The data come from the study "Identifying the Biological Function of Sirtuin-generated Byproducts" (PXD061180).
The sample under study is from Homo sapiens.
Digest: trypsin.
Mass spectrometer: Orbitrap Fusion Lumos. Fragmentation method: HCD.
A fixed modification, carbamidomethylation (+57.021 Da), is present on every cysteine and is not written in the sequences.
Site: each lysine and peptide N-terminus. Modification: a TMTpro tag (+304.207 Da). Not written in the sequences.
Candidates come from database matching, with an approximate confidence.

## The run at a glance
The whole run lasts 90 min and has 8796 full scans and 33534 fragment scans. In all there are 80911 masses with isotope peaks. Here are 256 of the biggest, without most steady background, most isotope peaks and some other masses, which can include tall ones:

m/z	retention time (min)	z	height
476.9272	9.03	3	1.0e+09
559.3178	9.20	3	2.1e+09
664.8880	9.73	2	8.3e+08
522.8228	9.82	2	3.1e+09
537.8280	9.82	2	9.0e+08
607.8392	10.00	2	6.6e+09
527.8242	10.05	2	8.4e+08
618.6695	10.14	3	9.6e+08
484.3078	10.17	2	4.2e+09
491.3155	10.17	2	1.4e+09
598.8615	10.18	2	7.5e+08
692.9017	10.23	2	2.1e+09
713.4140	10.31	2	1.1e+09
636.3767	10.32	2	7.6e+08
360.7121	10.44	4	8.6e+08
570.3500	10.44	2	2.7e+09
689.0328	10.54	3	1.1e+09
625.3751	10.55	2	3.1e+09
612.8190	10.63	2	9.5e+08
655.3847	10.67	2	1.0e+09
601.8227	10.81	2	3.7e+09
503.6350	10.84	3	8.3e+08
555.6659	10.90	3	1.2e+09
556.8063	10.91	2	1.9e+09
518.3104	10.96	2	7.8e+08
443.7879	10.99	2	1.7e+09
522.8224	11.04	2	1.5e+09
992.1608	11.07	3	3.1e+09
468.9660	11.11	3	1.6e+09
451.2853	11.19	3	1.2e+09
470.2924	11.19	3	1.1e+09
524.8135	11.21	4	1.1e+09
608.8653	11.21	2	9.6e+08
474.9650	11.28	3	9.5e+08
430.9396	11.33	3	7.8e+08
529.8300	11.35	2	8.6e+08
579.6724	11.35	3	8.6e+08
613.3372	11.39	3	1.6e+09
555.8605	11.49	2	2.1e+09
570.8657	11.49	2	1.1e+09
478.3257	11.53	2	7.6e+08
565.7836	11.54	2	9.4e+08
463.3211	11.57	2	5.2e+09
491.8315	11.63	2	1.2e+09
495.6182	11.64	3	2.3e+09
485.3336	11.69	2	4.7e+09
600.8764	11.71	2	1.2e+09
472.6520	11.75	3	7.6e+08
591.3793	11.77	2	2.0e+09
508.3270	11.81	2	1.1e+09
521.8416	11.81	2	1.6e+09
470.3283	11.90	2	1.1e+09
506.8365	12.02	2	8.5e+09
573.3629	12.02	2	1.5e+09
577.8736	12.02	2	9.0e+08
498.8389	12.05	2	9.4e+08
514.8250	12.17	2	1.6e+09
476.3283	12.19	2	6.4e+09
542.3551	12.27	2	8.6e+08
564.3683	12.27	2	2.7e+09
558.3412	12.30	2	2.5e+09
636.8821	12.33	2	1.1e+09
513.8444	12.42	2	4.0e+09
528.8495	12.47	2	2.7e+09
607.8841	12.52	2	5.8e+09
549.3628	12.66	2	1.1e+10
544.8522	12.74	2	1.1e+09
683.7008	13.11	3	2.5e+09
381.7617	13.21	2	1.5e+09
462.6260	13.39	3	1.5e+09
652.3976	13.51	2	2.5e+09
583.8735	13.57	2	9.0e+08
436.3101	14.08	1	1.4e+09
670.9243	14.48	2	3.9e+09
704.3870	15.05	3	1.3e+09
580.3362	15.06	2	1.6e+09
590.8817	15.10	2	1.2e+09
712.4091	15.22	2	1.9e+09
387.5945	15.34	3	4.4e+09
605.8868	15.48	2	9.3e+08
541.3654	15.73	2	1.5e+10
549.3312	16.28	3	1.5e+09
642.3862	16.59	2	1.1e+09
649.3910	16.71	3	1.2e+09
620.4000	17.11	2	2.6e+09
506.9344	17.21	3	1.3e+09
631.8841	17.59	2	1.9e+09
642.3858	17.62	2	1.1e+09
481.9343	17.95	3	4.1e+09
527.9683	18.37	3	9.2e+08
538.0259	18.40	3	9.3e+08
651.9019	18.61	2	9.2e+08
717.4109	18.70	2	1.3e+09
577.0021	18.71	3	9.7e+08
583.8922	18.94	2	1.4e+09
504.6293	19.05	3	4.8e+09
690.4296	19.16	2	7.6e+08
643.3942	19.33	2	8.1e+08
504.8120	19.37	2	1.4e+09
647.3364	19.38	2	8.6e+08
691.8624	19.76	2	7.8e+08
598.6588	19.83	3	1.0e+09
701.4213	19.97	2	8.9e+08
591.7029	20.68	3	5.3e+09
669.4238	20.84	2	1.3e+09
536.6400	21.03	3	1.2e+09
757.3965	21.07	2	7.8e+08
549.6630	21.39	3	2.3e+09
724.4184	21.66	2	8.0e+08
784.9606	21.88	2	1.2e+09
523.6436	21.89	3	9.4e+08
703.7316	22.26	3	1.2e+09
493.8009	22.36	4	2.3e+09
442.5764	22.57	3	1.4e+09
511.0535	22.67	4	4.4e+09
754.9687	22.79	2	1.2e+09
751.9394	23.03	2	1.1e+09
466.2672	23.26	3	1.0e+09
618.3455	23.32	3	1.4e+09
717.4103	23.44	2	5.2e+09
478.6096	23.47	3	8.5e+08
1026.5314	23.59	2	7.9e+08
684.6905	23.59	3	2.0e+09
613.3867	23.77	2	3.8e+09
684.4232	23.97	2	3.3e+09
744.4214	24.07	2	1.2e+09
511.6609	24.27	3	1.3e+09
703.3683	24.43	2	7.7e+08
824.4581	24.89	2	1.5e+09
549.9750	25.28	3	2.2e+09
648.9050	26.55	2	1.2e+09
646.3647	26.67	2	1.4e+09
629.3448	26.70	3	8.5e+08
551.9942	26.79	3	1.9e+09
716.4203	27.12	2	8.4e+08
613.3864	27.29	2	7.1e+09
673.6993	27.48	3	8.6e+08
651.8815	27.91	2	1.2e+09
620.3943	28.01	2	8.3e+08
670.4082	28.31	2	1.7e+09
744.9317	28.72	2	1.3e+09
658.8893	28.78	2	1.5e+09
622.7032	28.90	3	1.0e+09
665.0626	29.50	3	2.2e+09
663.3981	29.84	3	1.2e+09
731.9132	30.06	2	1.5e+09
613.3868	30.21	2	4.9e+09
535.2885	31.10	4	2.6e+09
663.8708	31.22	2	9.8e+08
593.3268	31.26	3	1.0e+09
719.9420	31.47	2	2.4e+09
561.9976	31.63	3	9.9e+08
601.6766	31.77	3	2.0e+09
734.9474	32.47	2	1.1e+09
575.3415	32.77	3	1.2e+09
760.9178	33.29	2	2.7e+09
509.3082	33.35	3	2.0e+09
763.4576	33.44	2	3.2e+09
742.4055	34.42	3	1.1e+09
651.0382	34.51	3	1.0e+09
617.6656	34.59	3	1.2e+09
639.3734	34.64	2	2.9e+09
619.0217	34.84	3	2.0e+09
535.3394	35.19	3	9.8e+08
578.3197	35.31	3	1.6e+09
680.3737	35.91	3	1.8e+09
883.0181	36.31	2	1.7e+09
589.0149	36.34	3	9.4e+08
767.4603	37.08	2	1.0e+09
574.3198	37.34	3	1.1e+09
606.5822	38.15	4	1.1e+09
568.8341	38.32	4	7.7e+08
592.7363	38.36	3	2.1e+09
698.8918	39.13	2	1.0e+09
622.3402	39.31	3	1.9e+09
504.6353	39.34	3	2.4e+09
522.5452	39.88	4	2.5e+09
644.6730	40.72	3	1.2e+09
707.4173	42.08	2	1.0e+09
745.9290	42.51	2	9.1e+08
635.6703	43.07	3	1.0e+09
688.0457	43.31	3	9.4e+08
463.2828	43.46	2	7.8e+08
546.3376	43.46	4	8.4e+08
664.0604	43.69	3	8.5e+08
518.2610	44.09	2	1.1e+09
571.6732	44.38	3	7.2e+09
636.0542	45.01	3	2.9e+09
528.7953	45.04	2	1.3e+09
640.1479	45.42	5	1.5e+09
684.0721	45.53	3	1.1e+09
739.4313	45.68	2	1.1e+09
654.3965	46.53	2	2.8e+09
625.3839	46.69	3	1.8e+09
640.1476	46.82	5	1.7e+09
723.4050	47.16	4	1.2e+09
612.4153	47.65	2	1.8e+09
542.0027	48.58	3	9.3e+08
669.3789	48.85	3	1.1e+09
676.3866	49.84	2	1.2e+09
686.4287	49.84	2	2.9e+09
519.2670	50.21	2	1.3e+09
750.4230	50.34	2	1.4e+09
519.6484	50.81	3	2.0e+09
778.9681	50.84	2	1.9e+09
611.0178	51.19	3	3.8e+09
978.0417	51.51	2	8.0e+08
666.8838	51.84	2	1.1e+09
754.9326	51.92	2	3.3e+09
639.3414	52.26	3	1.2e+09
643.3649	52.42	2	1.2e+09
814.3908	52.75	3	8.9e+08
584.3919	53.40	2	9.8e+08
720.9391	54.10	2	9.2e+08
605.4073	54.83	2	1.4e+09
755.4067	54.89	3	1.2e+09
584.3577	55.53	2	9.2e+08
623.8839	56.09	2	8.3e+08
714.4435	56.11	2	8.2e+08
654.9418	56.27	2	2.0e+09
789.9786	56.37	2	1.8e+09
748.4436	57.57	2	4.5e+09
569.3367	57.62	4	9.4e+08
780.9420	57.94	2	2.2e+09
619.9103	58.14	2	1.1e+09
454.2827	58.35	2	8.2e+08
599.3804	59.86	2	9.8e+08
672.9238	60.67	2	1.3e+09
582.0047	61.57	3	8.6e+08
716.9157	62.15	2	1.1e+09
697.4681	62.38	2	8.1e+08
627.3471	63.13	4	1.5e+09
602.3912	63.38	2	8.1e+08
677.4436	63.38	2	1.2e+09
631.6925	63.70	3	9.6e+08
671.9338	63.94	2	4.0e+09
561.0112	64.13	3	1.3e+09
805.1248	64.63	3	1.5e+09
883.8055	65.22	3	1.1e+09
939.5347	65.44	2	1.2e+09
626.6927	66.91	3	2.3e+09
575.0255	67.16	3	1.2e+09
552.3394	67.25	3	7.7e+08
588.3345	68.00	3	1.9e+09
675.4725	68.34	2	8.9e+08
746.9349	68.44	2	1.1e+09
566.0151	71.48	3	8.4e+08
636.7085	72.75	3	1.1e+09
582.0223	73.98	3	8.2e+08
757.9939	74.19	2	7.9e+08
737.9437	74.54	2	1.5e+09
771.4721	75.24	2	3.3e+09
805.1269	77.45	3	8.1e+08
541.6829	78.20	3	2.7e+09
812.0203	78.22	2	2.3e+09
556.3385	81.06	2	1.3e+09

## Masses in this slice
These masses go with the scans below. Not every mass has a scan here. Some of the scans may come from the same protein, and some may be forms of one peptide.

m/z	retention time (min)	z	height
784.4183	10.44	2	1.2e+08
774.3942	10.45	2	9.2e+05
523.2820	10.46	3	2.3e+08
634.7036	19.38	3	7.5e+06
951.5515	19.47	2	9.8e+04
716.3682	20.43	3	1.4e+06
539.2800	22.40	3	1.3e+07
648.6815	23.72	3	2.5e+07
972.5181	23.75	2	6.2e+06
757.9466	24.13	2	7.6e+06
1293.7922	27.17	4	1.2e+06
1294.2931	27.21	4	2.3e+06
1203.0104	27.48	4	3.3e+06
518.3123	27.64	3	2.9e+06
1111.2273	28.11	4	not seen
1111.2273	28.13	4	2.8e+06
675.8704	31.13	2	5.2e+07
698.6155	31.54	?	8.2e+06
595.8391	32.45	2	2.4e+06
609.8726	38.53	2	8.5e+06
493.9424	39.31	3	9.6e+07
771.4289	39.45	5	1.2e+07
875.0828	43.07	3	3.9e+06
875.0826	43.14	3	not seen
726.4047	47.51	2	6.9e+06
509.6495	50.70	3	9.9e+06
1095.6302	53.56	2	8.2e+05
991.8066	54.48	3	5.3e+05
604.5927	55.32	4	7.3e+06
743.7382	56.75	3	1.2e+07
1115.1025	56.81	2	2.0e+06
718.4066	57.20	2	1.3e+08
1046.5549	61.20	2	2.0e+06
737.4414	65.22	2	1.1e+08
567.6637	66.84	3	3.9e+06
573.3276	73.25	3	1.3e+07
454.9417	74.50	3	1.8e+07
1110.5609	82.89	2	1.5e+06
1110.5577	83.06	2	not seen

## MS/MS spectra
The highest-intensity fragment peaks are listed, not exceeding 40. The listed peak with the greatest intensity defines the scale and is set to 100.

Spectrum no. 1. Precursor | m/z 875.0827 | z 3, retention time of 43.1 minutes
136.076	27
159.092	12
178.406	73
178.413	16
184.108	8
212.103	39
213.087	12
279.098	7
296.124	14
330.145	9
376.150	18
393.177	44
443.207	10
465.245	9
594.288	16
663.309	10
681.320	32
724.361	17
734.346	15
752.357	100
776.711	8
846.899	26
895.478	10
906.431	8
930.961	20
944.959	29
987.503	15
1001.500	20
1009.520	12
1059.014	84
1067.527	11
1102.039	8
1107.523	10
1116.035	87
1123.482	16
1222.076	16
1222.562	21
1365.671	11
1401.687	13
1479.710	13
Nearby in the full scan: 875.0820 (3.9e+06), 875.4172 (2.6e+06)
Marked peaks: y2 (296.124), y3 (393.177), y11 (1401.687), b1 (465.245), b2 (594.288), b3 (681.320), b4 (752.357), b6 (906.431), b8 (1123.482), b9 (1222.562), b12++ (846.899), b14++ (944.959), b15++ (1001.500), b16++ (1059.014), b17++ (1116.035), y2-NH3 (279.098), y3-NH3 (376.150), b3-H2O (663.309), b4-H2O (734.346), b17-NH3++ (1107.523), a4 (724.361), NP-CO internal (184.108), NP internal (212.103), imm(Y) (136.076), imm(W) (159.092)
Sequence: CESAPGCGVWQRPVIDNPNY [almost certain]
Protein: Calnexin (CANX, P27824)

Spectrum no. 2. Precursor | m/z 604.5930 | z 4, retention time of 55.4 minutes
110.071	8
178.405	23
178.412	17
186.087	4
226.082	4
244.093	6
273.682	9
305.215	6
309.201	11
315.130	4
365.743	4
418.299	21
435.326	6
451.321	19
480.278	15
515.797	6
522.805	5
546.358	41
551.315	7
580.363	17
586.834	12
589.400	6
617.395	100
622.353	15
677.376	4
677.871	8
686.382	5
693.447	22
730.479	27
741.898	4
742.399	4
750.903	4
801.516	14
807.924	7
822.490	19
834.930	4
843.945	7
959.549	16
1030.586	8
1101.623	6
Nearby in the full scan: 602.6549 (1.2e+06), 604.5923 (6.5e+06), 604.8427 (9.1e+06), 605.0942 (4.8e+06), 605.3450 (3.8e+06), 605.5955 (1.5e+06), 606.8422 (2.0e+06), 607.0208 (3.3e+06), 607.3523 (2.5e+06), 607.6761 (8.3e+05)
Marked peaks: y1 (451.321), y2 (580.363), y3 (693.447), y4 (822.490), y5 (959.549), y5++ (480.278), y6 (1030.586), y6++ (515.797), y7 (1101.623), y7++ (551.315), y8++ (586.834), y9++ (622.353), y10++ (686.382), y11++ (750.903), y12++ (807.924), b1 (418.299), b2 (546.358), b3 (617.395), b4 (730.479), b5 (801.516), y10-H2O++ (677.376), y10-NH3++ (677.871), y11-H2O++ (741.898), y13-NH3++ (834.930), a3 (589.400), AN internal (186.087), NE-H2O internal (226.082), NE internal (244.093), ANE internal (315.130), imm(H) (110.071), tag ion (305.215), y11-H2O++ isotope (742.399)
Sequence: LQALANEQAAAAHELEK [almost certain]
Protein: Kinectin (KTN1, Q86UP2)

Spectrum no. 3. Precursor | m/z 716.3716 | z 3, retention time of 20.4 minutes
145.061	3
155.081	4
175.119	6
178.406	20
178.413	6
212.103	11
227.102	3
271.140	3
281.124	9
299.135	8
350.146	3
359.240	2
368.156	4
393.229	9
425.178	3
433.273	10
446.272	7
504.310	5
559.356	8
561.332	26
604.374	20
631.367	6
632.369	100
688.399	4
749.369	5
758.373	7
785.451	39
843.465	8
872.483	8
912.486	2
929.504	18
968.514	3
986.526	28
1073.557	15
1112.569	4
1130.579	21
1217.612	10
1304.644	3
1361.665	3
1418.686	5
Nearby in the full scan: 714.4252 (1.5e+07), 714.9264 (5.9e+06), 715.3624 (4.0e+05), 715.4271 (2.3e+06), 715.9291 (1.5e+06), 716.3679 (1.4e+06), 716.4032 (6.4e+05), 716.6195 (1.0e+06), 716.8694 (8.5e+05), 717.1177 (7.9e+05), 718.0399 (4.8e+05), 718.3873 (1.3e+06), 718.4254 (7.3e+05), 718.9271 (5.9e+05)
Marked peaks: y1 (175.119), y3 (359.240), y4 (446.272), y5 (559.356), y6 (688.399), y7 (785.451), y7++ (393.229), y8 (872.483), y9 (929.504), y10 (986.526), y11 (1073.557), y12 (1130.579), y13 (1217.612), y14 (1304.644), y15 (1361.665), y16 (1418.686), y17++ (758.373), b1 (433.273), b2 (504.310), b3 (561.332), b4 (632.369), b7 (843.465), y10-H2O (968.514), y12-H2O (1112.569), y17-H2O++ (749.369), b8-H2O (912.486), a4 (604.374), GS internal (145.061), PG internal (155.081), PGG internal (212.103), PE internal (227.102), PGGS internal (299.135)
Sequence: QAGAPGGSSGSGGSPELSALR [almost certain]
Protein: Angiomotin-like protein 2 (AMOTL2, Q9Y2J4)

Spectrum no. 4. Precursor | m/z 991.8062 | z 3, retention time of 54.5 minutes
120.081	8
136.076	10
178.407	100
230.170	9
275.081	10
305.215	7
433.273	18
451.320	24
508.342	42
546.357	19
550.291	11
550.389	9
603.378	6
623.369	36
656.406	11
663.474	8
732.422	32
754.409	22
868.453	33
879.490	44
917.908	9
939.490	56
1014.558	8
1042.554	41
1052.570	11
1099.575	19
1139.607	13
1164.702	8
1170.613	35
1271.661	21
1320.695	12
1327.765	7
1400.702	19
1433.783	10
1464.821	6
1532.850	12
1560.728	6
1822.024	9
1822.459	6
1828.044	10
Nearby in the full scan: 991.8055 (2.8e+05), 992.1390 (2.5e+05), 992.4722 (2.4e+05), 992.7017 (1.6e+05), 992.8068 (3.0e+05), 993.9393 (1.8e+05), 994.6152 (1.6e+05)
Marked peaks: y1 (451.320), y2 (508.342), y3 (623.369), y4 (754.409), y5 (868.453), y6 (939.490), y7 (1052.570), y8 (1139.607), b1 (433.273), b2 (546.357), b3 (603.378), b4 (732.422), b5 (879.490), b6 (1042.554), b7 (1099.575), b8 (1170.613), b9 (1271.661), b10 (1400.702), b11 (1560.728), a6 (1014.558), CN internal (275.081), imm(F) (120.081), imm(Y) (136.076), tag ion (305.215)
Sequence: QIGEFYGATECNCSIANMDGK [almost certain]
Protein: Long-chain fatty acid transport protein 1 (SLC27A1, Q6PCB7)

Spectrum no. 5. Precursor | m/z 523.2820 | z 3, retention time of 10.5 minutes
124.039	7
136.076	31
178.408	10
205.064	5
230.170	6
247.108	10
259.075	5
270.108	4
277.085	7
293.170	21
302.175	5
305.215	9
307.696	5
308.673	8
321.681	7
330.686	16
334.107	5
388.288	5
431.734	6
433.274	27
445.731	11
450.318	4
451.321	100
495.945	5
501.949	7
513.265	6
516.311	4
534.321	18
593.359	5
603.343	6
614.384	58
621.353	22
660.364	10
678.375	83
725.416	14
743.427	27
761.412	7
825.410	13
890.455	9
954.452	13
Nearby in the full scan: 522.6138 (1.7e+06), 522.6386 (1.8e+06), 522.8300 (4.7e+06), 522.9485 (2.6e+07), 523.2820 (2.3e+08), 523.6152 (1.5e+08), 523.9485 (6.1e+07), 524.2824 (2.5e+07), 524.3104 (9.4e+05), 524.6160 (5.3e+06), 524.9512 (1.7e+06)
Marked peaks: y1 (451.321), y2 (614.384), y2++ (307.696), y3 (743.427), y4 (890.455), y4++ (445.731), b1 (433.274), b2 (534.321), b3 (621.353), b4 (678.375), b5 (825.410), b6 (954.452), y3-H2O (725.416), b2-H2O (516.311), b3-H2O (603.343), b4-H2O (660.364), b5-CH4SO (761.412), a3 (593.359), prec-CH4SO+++ (501.949), GM[Oxidation] internal (205.064), M[Oxidation]E-H2O internal (259.075), M[Oxidation]E internal (277.085), GM[Oxidation]E internal (334.107), imm(Y) (136.076), tag ion (305.215)
Sequence: QTSGM[Oxidation]EYK [almost certain]
Protein: Calnexin (CANX, P27824)

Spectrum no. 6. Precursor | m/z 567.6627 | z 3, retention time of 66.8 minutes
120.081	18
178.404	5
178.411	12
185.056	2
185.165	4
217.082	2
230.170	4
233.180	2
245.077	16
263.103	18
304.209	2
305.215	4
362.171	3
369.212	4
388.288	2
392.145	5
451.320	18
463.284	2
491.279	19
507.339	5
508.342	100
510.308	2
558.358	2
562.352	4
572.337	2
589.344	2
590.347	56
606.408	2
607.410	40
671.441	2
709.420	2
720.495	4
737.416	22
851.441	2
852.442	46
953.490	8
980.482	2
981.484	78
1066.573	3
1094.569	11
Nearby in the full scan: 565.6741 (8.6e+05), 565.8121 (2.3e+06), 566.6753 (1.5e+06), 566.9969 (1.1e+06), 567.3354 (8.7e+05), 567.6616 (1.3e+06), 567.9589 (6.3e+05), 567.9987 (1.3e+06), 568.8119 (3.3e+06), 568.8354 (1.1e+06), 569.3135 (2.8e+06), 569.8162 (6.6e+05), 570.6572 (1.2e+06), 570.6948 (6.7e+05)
Marked peaks: y1 (451.320), y2 (508.342), y3 (607.410), y3++ (304.209), y4 (720.495), b2 (491.279), b3 (590.347), b4 (737.416), b5 (852.442), b6 (981.484), b7 (1094.569), b3-H2O (572.337), a2 (463.284), a3 (562.352), a4 (709.420), a6 (953.490), a7 (1066.573), N[Deamidated]E-CO internal (217.082), N[Deamidated]E internal (245.077), FN[Deamidated] internal (263.103), VFN[Deamidated] internal (362.171), FN[Deamidated]E internal (392.145), imm(F) (120.081), tag ion (305.215)
Sequence: GEVFN[Deamidated]ELVGK [almost certain]
Protein: Integrin beta-1 (ITGB1, P05556)

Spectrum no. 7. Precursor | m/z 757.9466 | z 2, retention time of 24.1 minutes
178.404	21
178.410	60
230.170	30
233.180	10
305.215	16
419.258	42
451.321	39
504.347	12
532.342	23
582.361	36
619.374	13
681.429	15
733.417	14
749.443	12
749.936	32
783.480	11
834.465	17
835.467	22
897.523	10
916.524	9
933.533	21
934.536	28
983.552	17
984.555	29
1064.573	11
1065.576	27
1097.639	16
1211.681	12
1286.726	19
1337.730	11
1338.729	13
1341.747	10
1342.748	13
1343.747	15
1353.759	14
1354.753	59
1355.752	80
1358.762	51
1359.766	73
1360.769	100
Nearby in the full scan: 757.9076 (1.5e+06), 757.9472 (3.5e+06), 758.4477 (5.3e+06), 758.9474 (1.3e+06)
Marked peaks: y1 (451.321), y2 (582.361), y3 (681.429), y6 (983.552), b1 (419.258), b2 (532.342), b3 (619.374), b4 (733.417), b5 (834.465), b6 (933.533), b7 (1064.573), a2 (504.347), tag ion (305.215)
Sequence: NISNTVMK [almost certain]
Protein: Heat shock 70 kDa protein 14 (HSPA14, Q0VDF9)

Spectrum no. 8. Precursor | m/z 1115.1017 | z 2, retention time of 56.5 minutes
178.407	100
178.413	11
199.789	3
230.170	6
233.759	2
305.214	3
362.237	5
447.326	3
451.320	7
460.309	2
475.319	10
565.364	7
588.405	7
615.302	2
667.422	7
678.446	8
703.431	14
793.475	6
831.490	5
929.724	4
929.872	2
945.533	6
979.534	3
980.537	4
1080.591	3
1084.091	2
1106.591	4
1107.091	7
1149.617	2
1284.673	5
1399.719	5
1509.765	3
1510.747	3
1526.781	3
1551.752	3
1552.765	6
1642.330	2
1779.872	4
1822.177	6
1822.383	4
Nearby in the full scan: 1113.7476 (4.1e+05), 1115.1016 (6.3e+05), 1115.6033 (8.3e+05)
Marked peaks: y1 (451.320), y2 (565.364), y3 (678.446), y4 (793.475), y6 (979.534), y7 (1080.591), y9 (1284.673), y11 (1526.781), b1 (362.237), b2 (475.319), b3 (588.405), b4 (703.431), b5 (831.490), b6 (945.533), b8 (1149.617), b12 (1551.752), y11-NH3 (1509.765), a2 (447.326), prec-NH3++ (1106.591), tag ion (305.214), prec-NH3++ isotope (1107.091)
Sequence: GLLDQNGFTADDINK [almost certain]
Protein: Heat shock 70 kDa protein 14 (HSPA14, Q0VDF9)

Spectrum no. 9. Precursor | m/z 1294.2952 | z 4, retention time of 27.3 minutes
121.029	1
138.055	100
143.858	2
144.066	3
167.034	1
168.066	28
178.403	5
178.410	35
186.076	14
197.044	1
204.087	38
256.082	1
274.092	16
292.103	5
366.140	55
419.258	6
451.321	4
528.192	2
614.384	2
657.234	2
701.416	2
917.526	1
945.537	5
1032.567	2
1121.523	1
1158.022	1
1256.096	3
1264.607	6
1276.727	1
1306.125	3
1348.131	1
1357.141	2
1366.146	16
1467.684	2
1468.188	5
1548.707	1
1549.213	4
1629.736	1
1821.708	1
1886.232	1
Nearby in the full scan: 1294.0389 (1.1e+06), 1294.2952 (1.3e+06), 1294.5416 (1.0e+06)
Marked peaks: y1 (451.321), y2 (614.384), y3 (701.416), y5 (945.537), y6 (1032.567), b1 (419.258), b7 (1121.523), ox HexNAc fragment (138.055), ox HexNAc fragment (144.066), ox HexNAc-2H2O (168.066), ox HexNAc-H2O (186.076), ox HexNAc (204.087), ox NeuAc-H2O (274.092), ox NeuAc (292.103), ox HexHexNAc (366.140), ox Hex2HexNAc (528.192), ox HexHexNAcNeuAc (657.234), Y0++ (1264.607), Y1++ (1366.146), Y2++ (1467.684), Y3++ (1548.707), Y4++ (1629.736), Y2++ isotope (1468.188), Y3++ isotope (1549.213)
Sequence: NPCTSEQN[Glycan:HexNAc6Hex7NeuAc1]CTSPFSYK with an M+2 precursor [highly likely]
Protein: Integrin beta-1 (ITGB1, P05556)

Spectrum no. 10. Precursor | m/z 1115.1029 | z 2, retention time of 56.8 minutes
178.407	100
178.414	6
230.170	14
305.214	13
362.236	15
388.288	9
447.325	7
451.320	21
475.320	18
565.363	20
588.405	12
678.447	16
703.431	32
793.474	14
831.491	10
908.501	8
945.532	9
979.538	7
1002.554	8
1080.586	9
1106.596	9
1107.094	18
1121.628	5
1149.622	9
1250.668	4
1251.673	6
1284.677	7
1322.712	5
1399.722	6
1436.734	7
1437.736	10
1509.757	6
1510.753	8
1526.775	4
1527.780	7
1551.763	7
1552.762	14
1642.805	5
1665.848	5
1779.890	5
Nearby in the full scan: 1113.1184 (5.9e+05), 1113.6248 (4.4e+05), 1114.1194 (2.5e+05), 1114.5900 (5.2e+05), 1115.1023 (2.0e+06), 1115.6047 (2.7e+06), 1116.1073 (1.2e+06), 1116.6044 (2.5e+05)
The same precursor as scan 8 and at about the same time. The peaks in common include that scan's y1, y2, y3, y4, y6, y7, y9 and y11.
Marked peaks: y1 (451.320), y2 (565.363), y3 (678.447), y4 (793.474), y5 (908.501), y6 (979.538), y7 (1080.586), y9 (1284.677), y11 (1526.775), b1 (362.236), b2 (475.320), b3 (588.405), b4 (703.431), b5 (831.491), b6 (945.532), b7 (1002.554), b8 (1149.622), b9 (1250.668), b11 (1436.734), b12 (1551.763), y11-NH3 (1509.757), a2 (447.325), a8 (1121.628), prec-NH3++ (1106.596), tag ion (305.214), prec-NH3++ isotope (1107.094), b11 isotope (1437.736), y11-NH3 isotope (1510.753), y11 isotope (1527.780)
Sequence: GLLDQNGFTADDINK [almost certain]
Protein: Heat shock 70 kDa protein 14 (HSPA14, Q0VDF9)

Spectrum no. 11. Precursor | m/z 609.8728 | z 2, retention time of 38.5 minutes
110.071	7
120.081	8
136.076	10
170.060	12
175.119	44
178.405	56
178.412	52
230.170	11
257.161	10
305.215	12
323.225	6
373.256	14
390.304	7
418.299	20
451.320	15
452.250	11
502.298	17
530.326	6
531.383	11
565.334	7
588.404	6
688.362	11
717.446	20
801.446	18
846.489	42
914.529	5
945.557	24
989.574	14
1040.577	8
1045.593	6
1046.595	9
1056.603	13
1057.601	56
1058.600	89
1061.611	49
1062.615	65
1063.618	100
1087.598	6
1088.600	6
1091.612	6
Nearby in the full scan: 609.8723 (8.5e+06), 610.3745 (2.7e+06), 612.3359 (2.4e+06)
Marked peaks: y1 (175.119), y3 (373.256), y4 (502.298), y6 (688.362), y7 (801.446), b1 (418.299), b2 (531.383), b3 (588.404), b4 (717.446), b5 (846.489), b6 (945.557), y2-NH3 (257.161), a1 (390.304), tag ion (305.215)
Sequence: LLGEEVVR [almost certain]
Protein: Telomere length regulation protein TEL2 homolog (TELO2, Q9Y4R8)

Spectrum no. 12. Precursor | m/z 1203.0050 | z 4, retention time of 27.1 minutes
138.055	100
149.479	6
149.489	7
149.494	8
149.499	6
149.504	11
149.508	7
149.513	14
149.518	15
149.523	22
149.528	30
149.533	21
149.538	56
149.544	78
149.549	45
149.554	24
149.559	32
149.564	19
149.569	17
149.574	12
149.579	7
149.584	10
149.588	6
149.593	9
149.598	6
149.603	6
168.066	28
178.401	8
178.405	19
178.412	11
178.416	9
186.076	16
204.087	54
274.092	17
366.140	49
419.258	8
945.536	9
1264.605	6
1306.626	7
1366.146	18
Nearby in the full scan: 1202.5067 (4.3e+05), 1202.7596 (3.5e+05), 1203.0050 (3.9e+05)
Marked peaks: none
Sequence: not identified

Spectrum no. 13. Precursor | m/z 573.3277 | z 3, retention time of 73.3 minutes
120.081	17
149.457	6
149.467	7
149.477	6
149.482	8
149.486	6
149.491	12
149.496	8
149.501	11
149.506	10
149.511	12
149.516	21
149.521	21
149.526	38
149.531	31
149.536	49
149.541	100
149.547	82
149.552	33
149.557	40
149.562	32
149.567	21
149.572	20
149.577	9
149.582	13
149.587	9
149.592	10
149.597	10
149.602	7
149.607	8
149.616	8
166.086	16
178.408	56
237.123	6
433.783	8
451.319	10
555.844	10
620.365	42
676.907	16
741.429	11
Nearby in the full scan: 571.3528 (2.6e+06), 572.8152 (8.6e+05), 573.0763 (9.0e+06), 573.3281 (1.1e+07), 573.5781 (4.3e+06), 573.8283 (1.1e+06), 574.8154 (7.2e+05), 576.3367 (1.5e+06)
Marked peaks: y1 (166.086), y2 (237.123), b2++ (433.783), b4++ (555.844), b5++ (620.365), b6++ (676.907), b7++ (741.429), imm(F) (120.081)
Sequence: KEPFELEAF [almost certain]
Protein: Heat shock 70 kDa protein 4L (HSPA4L, O95757)

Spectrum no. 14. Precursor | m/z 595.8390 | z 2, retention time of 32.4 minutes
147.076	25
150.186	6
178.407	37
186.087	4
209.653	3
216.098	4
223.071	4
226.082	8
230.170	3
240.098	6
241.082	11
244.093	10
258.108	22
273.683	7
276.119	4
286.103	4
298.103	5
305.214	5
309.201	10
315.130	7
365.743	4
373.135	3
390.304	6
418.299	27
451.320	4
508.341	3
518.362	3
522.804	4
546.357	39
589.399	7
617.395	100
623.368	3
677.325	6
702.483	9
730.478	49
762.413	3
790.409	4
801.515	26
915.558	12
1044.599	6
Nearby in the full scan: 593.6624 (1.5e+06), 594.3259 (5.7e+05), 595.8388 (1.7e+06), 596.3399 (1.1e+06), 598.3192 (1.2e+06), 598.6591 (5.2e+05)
Relative to scan 2, this peptide measures about 1224.68 Da lighter. The peaks in common include that scan's b1, b2, b3, b4 and b5.
Marked peaks: y1 (147.076), y2 (276.119), b1 (418.299), b2 (546.357), b3 (617.395), b4 (730.478), b5 (801.515), b6 (915.558), b7 (1044.599), y2-H2O (258.108), y3-NH3 (373.135), a1 (390.304), a2 (518.362), a3 (589.399), a4 (702.483), AN internal (186.087), NE-CO internal (216.098), NE-H2O internal (226.082), NE internal (244.093), ANE internal (315.130), tag ion (305.214)
Sequence: LQALANEQ [almost certain]
Protein: Kinectin (KTN1, Q86UP2)

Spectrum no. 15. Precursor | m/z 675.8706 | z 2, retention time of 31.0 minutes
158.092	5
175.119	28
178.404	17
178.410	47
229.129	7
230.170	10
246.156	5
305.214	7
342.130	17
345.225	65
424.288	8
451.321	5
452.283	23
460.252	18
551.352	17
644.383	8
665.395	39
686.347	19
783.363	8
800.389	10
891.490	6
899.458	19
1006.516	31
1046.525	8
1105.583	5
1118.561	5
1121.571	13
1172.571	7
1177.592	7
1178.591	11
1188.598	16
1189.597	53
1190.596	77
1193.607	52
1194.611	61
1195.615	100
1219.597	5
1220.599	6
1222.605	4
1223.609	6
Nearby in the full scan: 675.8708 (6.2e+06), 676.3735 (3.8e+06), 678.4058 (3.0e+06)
Marked peaks: y1 (175.119), y2 (246.156), y3 (345.225), y4 (460.252), y6 (686.347), y7 (800.389), y8 (899.458), b1 (452.283), b2 (551.352), b3 (665.395), b5 (891.490), b6 (1006.516), b7 (1105.583), y1-NH3 (158.092), y2-NH3 (229.129), y7-NH3 (783.363), a1 (424.288), PED internal (342.130), tag ion (305.214)
Sequence: FVNPEDVAR [almost certain]
Protein: Heat shock 70 kDa protein 14 (HSPA14, Q0VDF9)

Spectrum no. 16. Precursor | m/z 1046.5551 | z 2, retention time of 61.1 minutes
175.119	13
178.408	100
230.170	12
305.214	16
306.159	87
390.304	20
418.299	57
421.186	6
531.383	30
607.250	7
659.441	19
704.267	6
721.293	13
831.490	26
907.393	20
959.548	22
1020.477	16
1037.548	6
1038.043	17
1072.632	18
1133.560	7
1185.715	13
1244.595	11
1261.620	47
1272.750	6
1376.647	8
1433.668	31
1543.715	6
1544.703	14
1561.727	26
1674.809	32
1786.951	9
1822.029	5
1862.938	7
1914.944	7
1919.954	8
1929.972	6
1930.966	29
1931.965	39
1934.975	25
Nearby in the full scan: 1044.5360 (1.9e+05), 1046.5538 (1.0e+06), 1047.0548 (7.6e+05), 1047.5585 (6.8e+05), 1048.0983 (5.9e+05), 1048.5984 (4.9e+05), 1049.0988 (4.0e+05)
Marked peaks: y1 (175.119), y2 (306.159), y3 (421.186), y5 (607.250), y6 (721.293), y8 (907.393), y9 (1020.477), y10 (1133.560), y11 (1261.620), y12 (1376.647), y13 (1433.668), y14 (1561.727), y15 (1674.809), b1 (418.299), b2 (531.383), b3 (659.441), b5 (831.490), b6 (959.548), b7 (1072.632), b8 (1185.715), b9 (1272.750), b14 (1786.951), y6-NH3 (704.267), y11-NH3 (1244.595), y14-H2O (1543.715), y14-NH3 (1544.703), a1 (390.304), prec-H2O++ (1037.548), prec-NH3++ (1038.043), tag ion (305.214)
Sequence: LIQGDQILSVNGEDMR [almost certain]
Protein: InaD-like protein (PATJ, Q8NI35)

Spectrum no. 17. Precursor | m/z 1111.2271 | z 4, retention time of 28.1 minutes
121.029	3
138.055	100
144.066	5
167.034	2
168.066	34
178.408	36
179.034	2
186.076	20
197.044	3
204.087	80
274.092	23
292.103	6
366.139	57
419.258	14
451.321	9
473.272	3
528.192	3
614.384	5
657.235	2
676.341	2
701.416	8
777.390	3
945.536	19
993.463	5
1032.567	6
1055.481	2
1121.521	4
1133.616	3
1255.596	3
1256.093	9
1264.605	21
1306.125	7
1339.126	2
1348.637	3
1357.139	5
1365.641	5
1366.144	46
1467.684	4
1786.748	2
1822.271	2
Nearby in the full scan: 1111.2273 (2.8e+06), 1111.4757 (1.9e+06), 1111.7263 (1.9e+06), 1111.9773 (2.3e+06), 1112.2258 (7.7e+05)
Marked peaks: y1 (451.321), y2 (614.384), y3 (701.416), y5 (945.536), y5++ (473.272), y6 (1032.567), y7 (1133.616), y15++ (1055.481), b1 (419.258), b3 (676.341), b4 (777.390), b6 (993.463), b7 (1121.521), ox HexNAc fragment (138.055), ox HexNAc fragment (144.066), ox HexNAc-2H2O (168.066), ox HexNAc-H2O (186.076), ox HexNAc (204.087), ox NeuAc-H2O (274.092), ox NeuAc (292.103), ox HexHexNAc (366.139), ox Hex2HexNAc (528.192), ox HexHexNAcNeuAc (657.235), Y0++ (1264.605), Y1++ (1366.144), Y2++ (1467.684)
Sequence: NPCTSEQN[Glycan:HexNAc4Hex5NeuAc1]CTSPFSYK [highly likely]
Protein: Integrin beta-1 (ITGB1, P05556)

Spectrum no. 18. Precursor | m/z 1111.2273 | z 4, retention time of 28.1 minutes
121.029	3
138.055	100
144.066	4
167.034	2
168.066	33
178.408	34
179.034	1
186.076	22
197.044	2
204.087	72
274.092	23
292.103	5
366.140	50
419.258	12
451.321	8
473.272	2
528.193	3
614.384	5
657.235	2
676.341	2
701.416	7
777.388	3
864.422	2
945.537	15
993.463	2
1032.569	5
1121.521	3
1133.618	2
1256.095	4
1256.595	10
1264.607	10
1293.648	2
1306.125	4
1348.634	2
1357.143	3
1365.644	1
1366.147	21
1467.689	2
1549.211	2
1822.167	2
Marked peaks: y1 (451.321), y2 (614.384), y3 (701.416), y5 (945.537), y5++ (473.272), y6 (1032.569), y7 (1133.618), y8 (1293.648), b1 (419.258), b3 (676.341), b4 (777.388), b5 (864.422), b6 (993.463), b7 (1121.521), ox HexNAc fragment (138.055), ox HexNAc fragment (144.066), ox HexNAc-2H2O (168.066), ox HexNAc-H2O (186.076), ox HexNAc (204.087), ox NeuAc-H2O (274.092), ox NeuAc (292.103), ox HexHexNAc (366.140), ox Hex2HexNAc (528.193), ox HexHexNAcNeuAc (657.235), Y0++ (1264.607), Y1++ (1366.147), Y2++ (1467.689)
Sequence: NPCTSEQN[Glycan:HexNAc4Hex5NeuAc1]CTSPFSYK [highly likely]
Protein: Integrin beta-1 (ITGB1, P05556)

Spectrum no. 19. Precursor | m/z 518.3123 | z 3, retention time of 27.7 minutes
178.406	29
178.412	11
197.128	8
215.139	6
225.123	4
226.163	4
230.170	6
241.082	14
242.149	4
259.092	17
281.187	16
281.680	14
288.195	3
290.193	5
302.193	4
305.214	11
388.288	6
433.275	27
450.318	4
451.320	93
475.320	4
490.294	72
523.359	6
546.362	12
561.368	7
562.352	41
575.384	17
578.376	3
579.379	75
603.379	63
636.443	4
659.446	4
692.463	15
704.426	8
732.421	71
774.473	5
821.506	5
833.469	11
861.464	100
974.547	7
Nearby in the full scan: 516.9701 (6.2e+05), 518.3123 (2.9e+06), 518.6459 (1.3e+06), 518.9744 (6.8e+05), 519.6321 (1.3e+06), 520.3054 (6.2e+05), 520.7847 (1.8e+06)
Marked peaks: y1 (451.320), y1++ (226.163), y2 (579.379), y2++ (290.193), y3 (692.463), y4 (821.506), b1 (433.275), b2 (490.294), b3 (603.379), b4 (732.421), b5 (861.464), b6 (974.547), y2-H2O (561.368), y2-NH3 (562.352), y2-NH3++ (281.680), a3 (575.384), a4 (704.426), a5 (833.469), EE-H2O internal (241.082), LQ internal (242.149), EE internal (259.092), tag ion (305.214)
Sequence: QGLEELQK [almost certain]
Protein: Anthrax toxin receptor 1 (ANTXR1, Q9H6X2)

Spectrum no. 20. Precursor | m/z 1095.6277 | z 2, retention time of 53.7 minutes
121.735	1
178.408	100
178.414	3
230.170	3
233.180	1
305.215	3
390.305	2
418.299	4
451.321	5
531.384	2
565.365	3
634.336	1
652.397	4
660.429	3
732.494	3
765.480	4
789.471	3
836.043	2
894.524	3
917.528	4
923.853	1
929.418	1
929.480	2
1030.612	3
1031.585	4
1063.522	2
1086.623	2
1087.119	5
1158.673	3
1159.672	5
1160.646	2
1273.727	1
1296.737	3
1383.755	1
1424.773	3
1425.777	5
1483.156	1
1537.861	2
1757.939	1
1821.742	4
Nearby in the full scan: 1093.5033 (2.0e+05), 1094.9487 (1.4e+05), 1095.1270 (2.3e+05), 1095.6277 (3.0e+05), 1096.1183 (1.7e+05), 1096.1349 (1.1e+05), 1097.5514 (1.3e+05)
Marked peaks: y1 (451.321), y2 (565.365), y3 (652.397), y4 (765.480), y5 (894.524), y6 (1031.585), b1 (418.299), b2 (531.384), b3 (660.429), b4 (789.471), b5 (917.528), b6 (1030.612), b7 (1158.673), b9 (1424.773), b10 (1537.861), y9-NH3 (1383.755), a1 (390.305), prec-NH3++ (1086.623), tag ion (305.215), prec-NH3++ isotope (1087.119), b7 isotope (1159.672), b9 isotope (1425.777)
Sequence: LLEEQLQHEISNK with an M+1 precursor [almost certain]
Protein: Kinectin (KTN1, Q86UP2)

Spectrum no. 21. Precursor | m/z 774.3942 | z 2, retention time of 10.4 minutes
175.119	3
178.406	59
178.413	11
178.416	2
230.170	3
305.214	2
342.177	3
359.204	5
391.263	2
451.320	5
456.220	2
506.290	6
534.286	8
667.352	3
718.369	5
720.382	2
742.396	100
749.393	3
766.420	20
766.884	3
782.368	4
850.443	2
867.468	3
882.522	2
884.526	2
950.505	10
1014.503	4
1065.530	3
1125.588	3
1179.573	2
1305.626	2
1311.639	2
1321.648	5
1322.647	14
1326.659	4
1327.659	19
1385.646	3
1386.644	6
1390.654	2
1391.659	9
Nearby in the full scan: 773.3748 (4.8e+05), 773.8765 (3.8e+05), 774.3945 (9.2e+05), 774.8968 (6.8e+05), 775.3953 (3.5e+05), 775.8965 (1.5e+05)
Marked peaks: y1 (175.119), y3 (359.204), y7 (766.420), y8 (867.468), y9 (1014.503), b2 (534.286), b4 (782.368), y3-NH3 (342.177), y4-NH3 (456.220), y7-NH3 (749.393), y8-NH3 (850.443), y9-CH4SO (950.505), y10-CH4SO (1065.530), b4-CH4SO (718.369), b8-CH4SO (1125.588), a1 (391.263), a2 (506.290), prec-CH4SO++ (742.396), tag ion (305.214)
Sequence: NDM[Oxidation]TPPVNPSR [almost certain]
Protein: Calnexin (CANX, P27824)

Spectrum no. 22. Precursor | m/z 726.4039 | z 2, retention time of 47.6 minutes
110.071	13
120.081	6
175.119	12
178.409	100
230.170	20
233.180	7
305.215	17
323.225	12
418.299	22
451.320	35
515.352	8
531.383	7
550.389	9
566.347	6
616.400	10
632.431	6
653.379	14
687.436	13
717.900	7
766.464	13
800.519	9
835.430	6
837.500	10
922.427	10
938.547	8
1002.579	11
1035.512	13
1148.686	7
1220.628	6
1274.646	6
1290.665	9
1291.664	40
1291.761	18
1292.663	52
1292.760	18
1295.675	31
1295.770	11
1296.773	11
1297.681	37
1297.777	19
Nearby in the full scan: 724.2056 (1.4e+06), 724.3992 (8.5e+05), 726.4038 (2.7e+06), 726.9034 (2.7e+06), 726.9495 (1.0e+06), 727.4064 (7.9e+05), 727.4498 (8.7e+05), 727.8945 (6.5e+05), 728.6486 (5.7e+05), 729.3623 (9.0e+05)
Marked peaks: y1 (175.119), b1 (418.299), b2 (531.383), b3 (632.431), prec-NH3++ (717.900), tag ion (305.215)
Sequence: LITW[Oxidation]SPVCR [less likely]
Protein: Glutathione peroxidase 1 (GPX1, P07203), if the peptide is right

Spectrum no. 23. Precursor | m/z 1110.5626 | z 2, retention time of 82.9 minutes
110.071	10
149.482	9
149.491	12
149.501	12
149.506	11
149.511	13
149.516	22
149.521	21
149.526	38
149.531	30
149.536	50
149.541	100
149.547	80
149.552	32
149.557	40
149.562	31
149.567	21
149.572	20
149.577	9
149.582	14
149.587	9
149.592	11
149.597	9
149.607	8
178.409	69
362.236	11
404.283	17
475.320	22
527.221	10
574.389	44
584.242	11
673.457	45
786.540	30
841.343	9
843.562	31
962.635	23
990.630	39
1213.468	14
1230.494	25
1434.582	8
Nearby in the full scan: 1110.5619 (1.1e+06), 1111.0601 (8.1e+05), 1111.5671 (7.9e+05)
Marked peaks: y4 (527.221), y5 (584.242), y10 (1230.494), y12 (1434.582), b1 (362.236), b2 (475.320), b3 (574.389), b4 (673.457), b5 (786.540), b6 (843.562), b7 (990.630), y10-NH3 (1213.468), a7 (962.635), imm(H) (110.071)
Sequence: GLVVLGFPCNQFGHQEN [almost certain]
Protein: Glutathione peroxidase 1 (GPX1, P07203)

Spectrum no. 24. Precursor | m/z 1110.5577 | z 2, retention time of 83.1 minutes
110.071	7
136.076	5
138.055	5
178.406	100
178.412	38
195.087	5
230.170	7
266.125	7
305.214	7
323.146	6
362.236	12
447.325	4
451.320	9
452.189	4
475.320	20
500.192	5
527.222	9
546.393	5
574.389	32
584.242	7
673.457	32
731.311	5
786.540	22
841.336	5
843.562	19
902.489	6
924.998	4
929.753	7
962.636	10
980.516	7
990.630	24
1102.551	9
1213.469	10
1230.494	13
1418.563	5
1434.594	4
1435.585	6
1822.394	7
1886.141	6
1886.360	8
Same precursor as scan 23 and at about the same time. Shared peaks include that scan's b4, b5, b6, b7, y4, y5, y10 and y12.
Marked peaks: y4 (527.222), y5 (584.242), y6 (731.311), y10 (1230.494), y12 (1434.594), b1 (362.236), b2 (475.320), b3 (574.389), b4 (673.457), b5 (786.540), b6 (843.562), b7 (990.630), y10-NH3 (1213.469), a2 (447.325), a3 (546.393), a7 (962.636), GH internal (195.087), HQ internal (266.125), GHQ internal (323.146), GHQE internal (452.189), PCNQ internal (500.192), imm(H) (110.071), tag ion (305.214), y12 isotope (1435.585)
Sequence: GLVVLGFPCNQFGHQEN [highly likely]
Protein: Glutathione peroxidase 1 (GPX1, P07203)

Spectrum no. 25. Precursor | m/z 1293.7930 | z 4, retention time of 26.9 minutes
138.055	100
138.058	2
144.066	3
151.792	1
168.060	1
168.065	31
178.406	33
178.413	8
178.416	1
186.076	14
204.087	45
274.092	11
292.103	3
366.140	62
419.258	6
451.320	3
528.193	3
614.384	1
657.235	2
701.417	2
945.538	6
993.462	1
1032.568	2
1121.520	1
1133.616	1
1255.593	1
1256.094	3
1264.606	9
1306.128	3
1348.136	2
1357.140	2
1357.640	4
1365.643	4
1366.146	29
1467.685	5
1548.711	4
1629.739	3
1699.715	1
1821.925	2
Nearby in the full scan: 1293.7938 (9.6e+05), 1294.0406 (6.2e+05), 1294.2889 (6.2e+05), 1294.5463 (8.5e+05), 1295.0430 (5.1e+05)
Marked peaks: y1 (451.320), y2 (614.384), y3 (701.417), y5 (945.538), y6 (1032.568), y7 (1133.616), b1 (419.258), b6 (993.462), b7 (1121.520), ox HexNAc fragment (138.055), ox HexNAc fragment (144.066), ox HexNAc-2H2O (168.065), ox HexNAc-H2O (186.076), ox HexNAc (204.087), ox NeuAc-H2O (274.092), ox NeuAc (292.103), ox HexHexNAc (366.140), ox Hex2HexNAc (528.193), ox HexHexNAcNeuAc (657.235), Y0++ (1264.606), Y1++ (1366.146), Y2++ (1467.685), Y3++ (1548.711), Y4++ (1629.739)
Sequence: NPCTSEQN[Glycan:HexNAc6Hex7NeuAc1]CTSPFSYK [highly likely]
Protein: Integrin beta-1 (ITGB1, P05556)

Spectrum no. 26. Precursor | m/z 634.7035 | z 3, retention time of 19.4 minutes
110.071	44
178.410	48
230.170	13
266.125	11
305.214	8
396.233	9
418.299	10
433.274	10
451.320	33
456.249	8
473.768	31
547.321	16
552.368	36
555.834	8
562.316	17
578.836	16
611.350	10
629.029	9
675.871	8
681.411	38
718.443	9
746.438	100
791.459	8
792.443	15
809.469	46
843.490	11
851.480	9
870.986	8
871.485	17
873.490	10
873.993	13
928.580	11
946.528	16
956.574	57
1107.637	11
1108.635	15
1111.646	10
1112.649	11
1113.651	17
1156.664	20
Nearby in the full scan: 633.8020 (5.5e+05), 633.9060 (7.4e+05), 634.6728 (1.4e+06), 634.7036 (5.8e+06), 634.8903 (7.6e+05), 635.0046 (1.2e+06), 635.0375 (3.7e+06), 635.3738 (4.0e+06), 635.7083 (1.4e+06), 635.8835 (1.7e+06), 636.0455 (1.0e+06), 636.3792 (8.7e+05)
Marked peaks: y1 (451.320), y2 (552.368), y3 (681.411), y4 (809.469), y5 (946.528), y5++ (473.768), y7 (1156.664), y7++ (578.836), b1 (433.274), b2 (562.316), b4 (746.438), b5 (843.490), b6 (956.574), b7++ (547.321), b8++ (611.350), b9++ (675.871), y4-H2O (791.459), y4-NH3 (792.443), y4-H2O++ (396.233), a4 (718.443), a6 (928.580), prec-NH3+++ (629.029), HQ internal (266.125), imm(H) (110.071), tag ion (305.214)
Sequence: QEALPLHQETK [almost certain]
Protein: Kinectin (KTN1, Q86UP2)

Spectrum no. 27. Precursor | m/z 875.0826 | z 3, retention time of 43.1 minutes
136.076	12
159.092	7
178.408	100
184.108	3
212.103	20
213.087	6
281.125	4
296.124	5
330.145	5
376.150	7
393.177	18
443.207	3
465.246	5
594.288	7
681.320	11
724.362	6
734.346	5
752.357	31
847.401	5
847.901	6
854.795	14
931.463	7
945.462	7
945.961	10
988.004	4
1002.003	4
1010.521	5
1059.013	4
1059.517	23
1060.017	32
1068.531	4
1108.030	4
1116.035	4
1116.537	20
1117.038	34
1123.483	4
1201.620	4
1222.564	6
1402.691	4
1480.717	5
Same precursor as scan 1 and at about the same time. Recurring here: scan 1's b2, b3, b4, b8, b16++, b17++, y2 and y3.
Marked peaks: y2 (296.124), y3 (393.177), b1 (465.246), b2 (594.288), b3 (681.320), b4 (752.357), b8 (1123.483), b16++ (1059.013), b17++ (1116.035), y3-NH3 (376.150), b4-H2O (734.346), a4 (724.362), imm(Y) (136.076), imm(W) (159.092)
Sequence: CESAPGCGVWQRPVIDNPNY [almost certain]
Protein: Calnexin (CANX, P27824)

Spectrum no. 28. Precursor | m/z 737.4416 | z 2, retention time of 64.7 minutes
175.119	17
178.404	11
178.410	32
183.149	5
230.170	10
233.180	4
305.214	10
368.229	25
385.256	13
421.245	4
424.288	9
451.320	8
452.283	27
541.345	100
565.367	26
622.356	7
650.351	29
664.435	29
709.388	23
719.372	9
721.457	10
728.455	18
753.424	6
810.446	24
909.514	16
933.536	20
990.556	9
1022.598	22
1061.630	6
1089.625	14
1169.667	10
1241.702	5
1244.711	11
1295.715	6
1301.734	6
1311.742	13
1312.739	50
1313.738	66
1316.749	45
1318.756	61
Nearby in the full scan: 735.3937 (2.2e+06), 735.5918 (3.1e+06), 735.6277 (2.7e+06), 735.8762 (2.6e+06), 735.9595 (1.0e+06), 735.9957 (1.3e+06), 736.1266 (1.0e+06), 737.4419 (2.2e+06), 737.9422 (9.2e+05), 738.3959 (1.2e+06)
Marked peaks: y1 (175.119), y3 (385.256), y5 (541.345), y7 (753.424), y8 (810.446), y9 (909.514), y10 (1022.598), b1 (452.283), b2 (565.367), b3 (664.435), b4 (721.457), b6 (933.536), b7 (990.556), b8 (1089.625), y3-NH3 (368.229), a1 (424.288), a8 (1061.630), tag ion (305.214)
Sequence: FLVGPDGVPLR [almost certain]
Protein: Glutathione peroxidase 1 (GPX1, P07203)

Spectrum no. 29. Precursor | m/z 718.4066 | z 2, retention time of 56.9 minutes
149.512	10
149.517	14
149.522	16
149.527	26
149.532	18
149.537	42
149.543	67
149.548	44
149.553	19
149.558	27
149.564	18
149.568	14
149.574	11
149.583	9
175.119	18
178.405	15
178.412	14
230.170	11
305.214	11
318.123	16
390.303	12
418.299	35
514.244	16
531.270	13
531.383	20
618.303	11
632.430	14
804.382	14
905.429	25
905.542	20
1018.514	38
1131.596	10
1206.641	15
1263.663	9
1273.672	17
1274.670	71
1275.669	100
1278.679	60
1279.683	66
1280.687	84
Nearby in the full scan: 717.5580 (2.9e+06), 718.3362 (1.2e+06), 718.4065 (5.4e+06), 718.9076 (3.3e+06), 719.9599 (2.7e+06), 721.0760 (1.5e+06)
Marked peaks: y1 (175.119), y4 (531.270), y5 (618.303), y6 (804.382), y7 (905.429), y8 (1018.514), b1 (418.299), b2 (531.383), b3 (632.430), b5 (905.542), y2-NH3 (318.123), y4-NH3 (514.244), a1 (390.303), tag ion (305.214)
Sequence: LITWSPVCR [almost certain]
Protein: Glutathione peroxidase 1 (GPX1, P07203)

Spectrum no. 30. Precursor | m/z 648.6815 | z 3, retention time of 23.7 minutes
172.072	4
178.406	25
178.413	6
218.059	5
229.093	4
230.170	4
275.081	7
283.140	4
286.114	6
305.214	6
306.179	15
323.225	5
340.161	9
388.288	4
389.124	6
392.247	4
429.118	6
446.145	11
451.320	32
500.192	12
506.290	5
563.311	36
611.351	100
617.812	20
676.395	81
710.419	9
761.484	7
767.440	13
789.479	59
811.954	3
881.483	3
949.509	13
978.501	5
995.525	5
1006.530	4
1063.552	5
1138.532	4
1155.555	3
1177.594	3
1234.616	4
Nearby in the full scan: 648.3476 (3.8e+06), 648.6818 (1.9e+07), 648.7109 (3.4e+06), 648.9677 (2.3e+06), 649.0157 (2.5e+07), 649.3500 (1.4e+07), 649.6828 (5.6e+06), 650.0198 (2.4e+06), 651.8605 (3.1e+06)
Marked peaks: y1 (451.320), y2 (611.351), y2++ (306.179), y3 (710.419), y4 (767.440), y5 (881.483), y7 (995.525), y8 (1155.555), b1 (392.247), b2 (506.290), b3 (563.311), b4 (676.395), b5 (789.479), b6 (949.509), b7 (1006.530), b8 (1063.552), b9 (1177.594), b10 (1234.616), y7-NH3 (978.501), y8-NH3 (1138.532), a5 (761.484), NG internal (172.072), CG internal (218.059), GGN internal (229.093), CGG internal (275.081), GGNG internal (286.114), CGGN internal (389.124), tag ion (305.214)
Sequence: SNGLICGGNGVCK [almost certain]
Protein: Integrin beta-1 (ITGB1, P05556)

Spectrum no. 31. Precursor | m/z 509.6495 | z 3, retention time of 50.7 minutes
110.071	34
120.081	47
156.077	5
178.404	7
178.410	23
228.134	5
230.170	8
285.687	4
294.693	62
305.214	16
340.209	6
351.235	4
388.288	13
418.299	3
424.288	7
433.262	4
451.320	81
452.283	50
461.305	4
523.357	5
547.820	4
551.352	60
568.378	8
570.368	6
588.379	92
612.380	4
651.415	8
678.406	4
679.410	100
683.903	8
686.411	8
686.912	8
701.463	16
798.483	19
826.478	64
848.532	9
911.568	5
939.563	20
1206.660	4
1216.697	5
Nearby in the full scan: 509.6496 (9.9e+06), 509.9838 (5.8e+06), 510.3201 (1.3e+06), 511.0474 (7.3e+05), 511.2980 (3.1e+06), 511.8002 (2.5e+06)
Marked peaks: y1 (451.320), y2 (588.379), y2++ (294.693), y3 (701.463), y3++ (351.235), y4 (848.532), b1 (452.283), b2 (551.352), b3 (679.410), b4 (826.478), b5 (939.563), y2-H2O (570.368), a1 (424.288), a2 (523.357), a3 (651.415), a4 (798.483), a5 (911.568), VQ internal (228.134), imm(H) (110.071), imm(F) (120.081), tag ion (305.214)
Sequence: FVQFIHK [almost certain]
Protein: Integrator complex subunit 1 (INTS1, Q8N201)

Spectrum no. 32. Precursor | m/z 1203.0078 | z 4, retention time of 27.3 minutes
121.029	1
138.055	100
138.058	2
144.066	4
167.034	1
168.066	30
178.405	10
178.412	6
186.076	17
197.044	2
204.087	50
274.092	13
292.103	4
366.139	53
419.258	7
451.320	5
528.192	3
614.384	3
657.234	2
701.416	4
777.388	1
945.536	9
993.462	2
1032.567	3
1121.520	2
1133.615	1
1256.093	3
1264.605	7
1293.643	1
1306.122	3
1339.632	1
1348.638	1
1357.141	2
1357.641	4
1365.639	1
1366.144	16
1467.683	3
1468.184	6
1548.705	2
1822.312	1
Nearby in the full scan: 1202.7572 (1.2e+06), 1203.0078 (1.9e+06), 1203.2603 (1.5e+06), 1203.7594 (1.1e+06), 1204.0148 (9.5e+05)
Marked peaks: y1 (451.320), y2 (614.384), y3 (701.416), y5 (945.536), y6 (1032.567), y7 (1133.615), y8 (1293.643), b1 (419.258), b4 (777.388), b6 (993.462), b7 (1121.520), ox HexNAc fragment (138.055), ox HexNAc fragment (144.066), ox HexNAc-2H2O (168.066), ox HexNAc-H2O (186.076), ox HexNAc (204.087), ox NeuAc-H2O (274.092), ox NeuAc (292.103), ox HexHexNAc (366.139), ox Hex2HexNAc (528.192), ox HexHexNAcNeuAc (657.234), Y0++ (1264.605), Y1++ (1366.144), Y2++ (1467.683), Y3++ (1548.705), Y2++ isotope (1468.184)
Sequence: NPCTSEQN[Glycan:HexNAc5Hex6NeuAc1]CTSPFSYK with an M+2 precursor [highly likely]
Protein: Integrin beta-1 (ITGB1, P05556)

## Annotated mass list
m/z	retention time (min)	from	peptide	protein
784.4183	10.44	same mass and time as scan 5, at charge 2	QTSGM[Oxidation]EYK	CANX
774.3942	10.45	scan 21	NDM[Oxidation]TPPVNPSR	CANX
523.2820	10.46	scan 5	QTSGM[Oxidation]EYK	CANX
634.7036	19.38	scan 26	QEALPLHQETK	KTN1
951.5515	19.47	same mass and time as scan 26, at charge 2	QEALPLHQETK	KTN1
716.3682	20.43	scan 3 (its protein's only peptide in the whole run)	QAGAPGGSSGSGGSPELSALR	AMOTL2 (rests on one peptide)
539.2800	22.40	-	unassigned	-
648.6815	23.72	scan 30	SNGLICGGNGVCK	ITGB1
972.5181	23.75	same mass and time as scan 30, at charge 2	SNGLICGGNGVCK	ITGB1
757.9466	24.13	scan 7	NISNTVMK	HSPA14
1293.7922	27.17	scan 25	NPCTSEQN[Glycan:HexNAc6Hex7NeuAc1]CTSPFSYK	ITGB1
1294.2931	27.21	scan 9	NPCTSEQN[Glycan:HexNAc6Hex7NeuAc1]CTSPFSYK with an M+2 precursor	ITGB1
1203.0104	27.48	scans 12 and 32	NPCTSEQN[Glycan:HexNAc5Hex6NeuAc1]CTSPFSYK with an M+2 precursor	ITGB1
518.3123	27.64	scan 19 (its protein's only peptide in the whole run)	QGLEELQK	ANTXR1 (rests on one peptide)
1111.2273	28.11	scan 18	NPCTSEQN[Glycan:HexNAc4Hex5NeuAc1]CTSPFSYK	ITGB1
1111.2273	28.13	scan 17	NPCTSEQN[Glycan:HexNAc4Hex5NeuAc1]CTSPFSYK	ITGB1
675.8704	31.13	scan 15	FVNPEDVAR	HSPA14
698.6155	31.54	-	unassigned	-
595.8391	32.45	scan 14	LQALANEQ	KTN1
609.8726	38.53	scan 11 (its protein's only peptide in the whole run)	LLGEEVVR	TELO2 (rests on one peptide)
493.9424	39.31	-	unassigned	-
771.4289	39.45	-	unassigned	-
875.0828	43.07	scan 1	CESAPGCGVWQRPVIDNPNY	CANX
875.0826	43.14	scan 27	CESAPGCGVWQRPVIDNPNY	CANX
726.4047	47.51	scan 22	LITW[Oxidation]SPVCR (only a guess)	GPX1, if the peptide is right
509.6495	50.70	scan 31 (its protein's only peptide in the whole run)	FVQFIHK	INTS1 (rests on one peptide)
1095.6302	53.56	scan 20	LLEEQLQHEISNK with an M+1 precursor	KTN1
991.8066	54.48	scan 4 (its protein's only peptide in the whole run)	QIGEFYGATECNCSIANMDGK	SLC27A1 (rests on one peptide)
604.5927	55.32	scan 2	LQALANEQAAAAHELEK	KTN1
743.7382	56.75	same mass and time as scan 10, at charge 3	GLLDQNGFTADDINK	HSPA14
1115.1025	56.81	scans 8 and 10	GLLDQNGFTADDINK	HSPA14
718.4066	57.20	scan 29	LITWSPVCR	GPX1
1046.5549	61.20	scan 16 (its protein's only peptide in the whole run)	LIQGDQILSVNGEDMR	PATJ (rests on one peptide)
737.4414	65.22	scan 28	FLVGPDGVPLR	GPX1
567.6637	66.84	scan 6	GEVFN[Deamidated]ELVGK	ITGB1
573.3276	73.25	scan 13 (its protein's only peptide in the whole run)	KEPFELEAF	HSPA4L (rests on one peptide)
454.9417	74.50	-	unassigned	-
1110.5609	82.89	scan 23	GLVVLGFPCNQFGHQEN	GPX1
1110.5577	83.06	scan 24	GLVVLGFPCNQFGHQEN	GPX1

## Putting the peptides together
- Scans 1, 5, 21 and 27: 3 peptides of Calnexin (CANX, P27824). These scans cover residues 264-274, 360-379 and 508-515 of its 592 residues.
- Scans 2, 14, 20 and 26: 4 peptides of Kinectin (KTN1, Q86UP2). These scans cover residues 191-201, 654-670 and 684-696 of its 1357 residues.
- Scans 6, 9, 17, 18, 25, 30 and 32: 3 peptides of Integrin beta-1 (ITGB1, P05556). These scans cover residues 205-220, 229-238 and 563-575 of its 798 residues.
- Scans 7, 8, 10 and 15: 3 peptides of Heat shock 70 kDa protein 14 (HSPA14, Q0VDF9). These scans cover residues 59-66, 110-118 and 317-331 of its 509 residues.
- Scans 23, 24, 28 and 29: 3 peptides of Glutathione peroxidase 1 (GPX1, P07203). These scans cover residues 70-86, 149-157 and 167-177 of its 203 residues. Scan 22 may belong here too.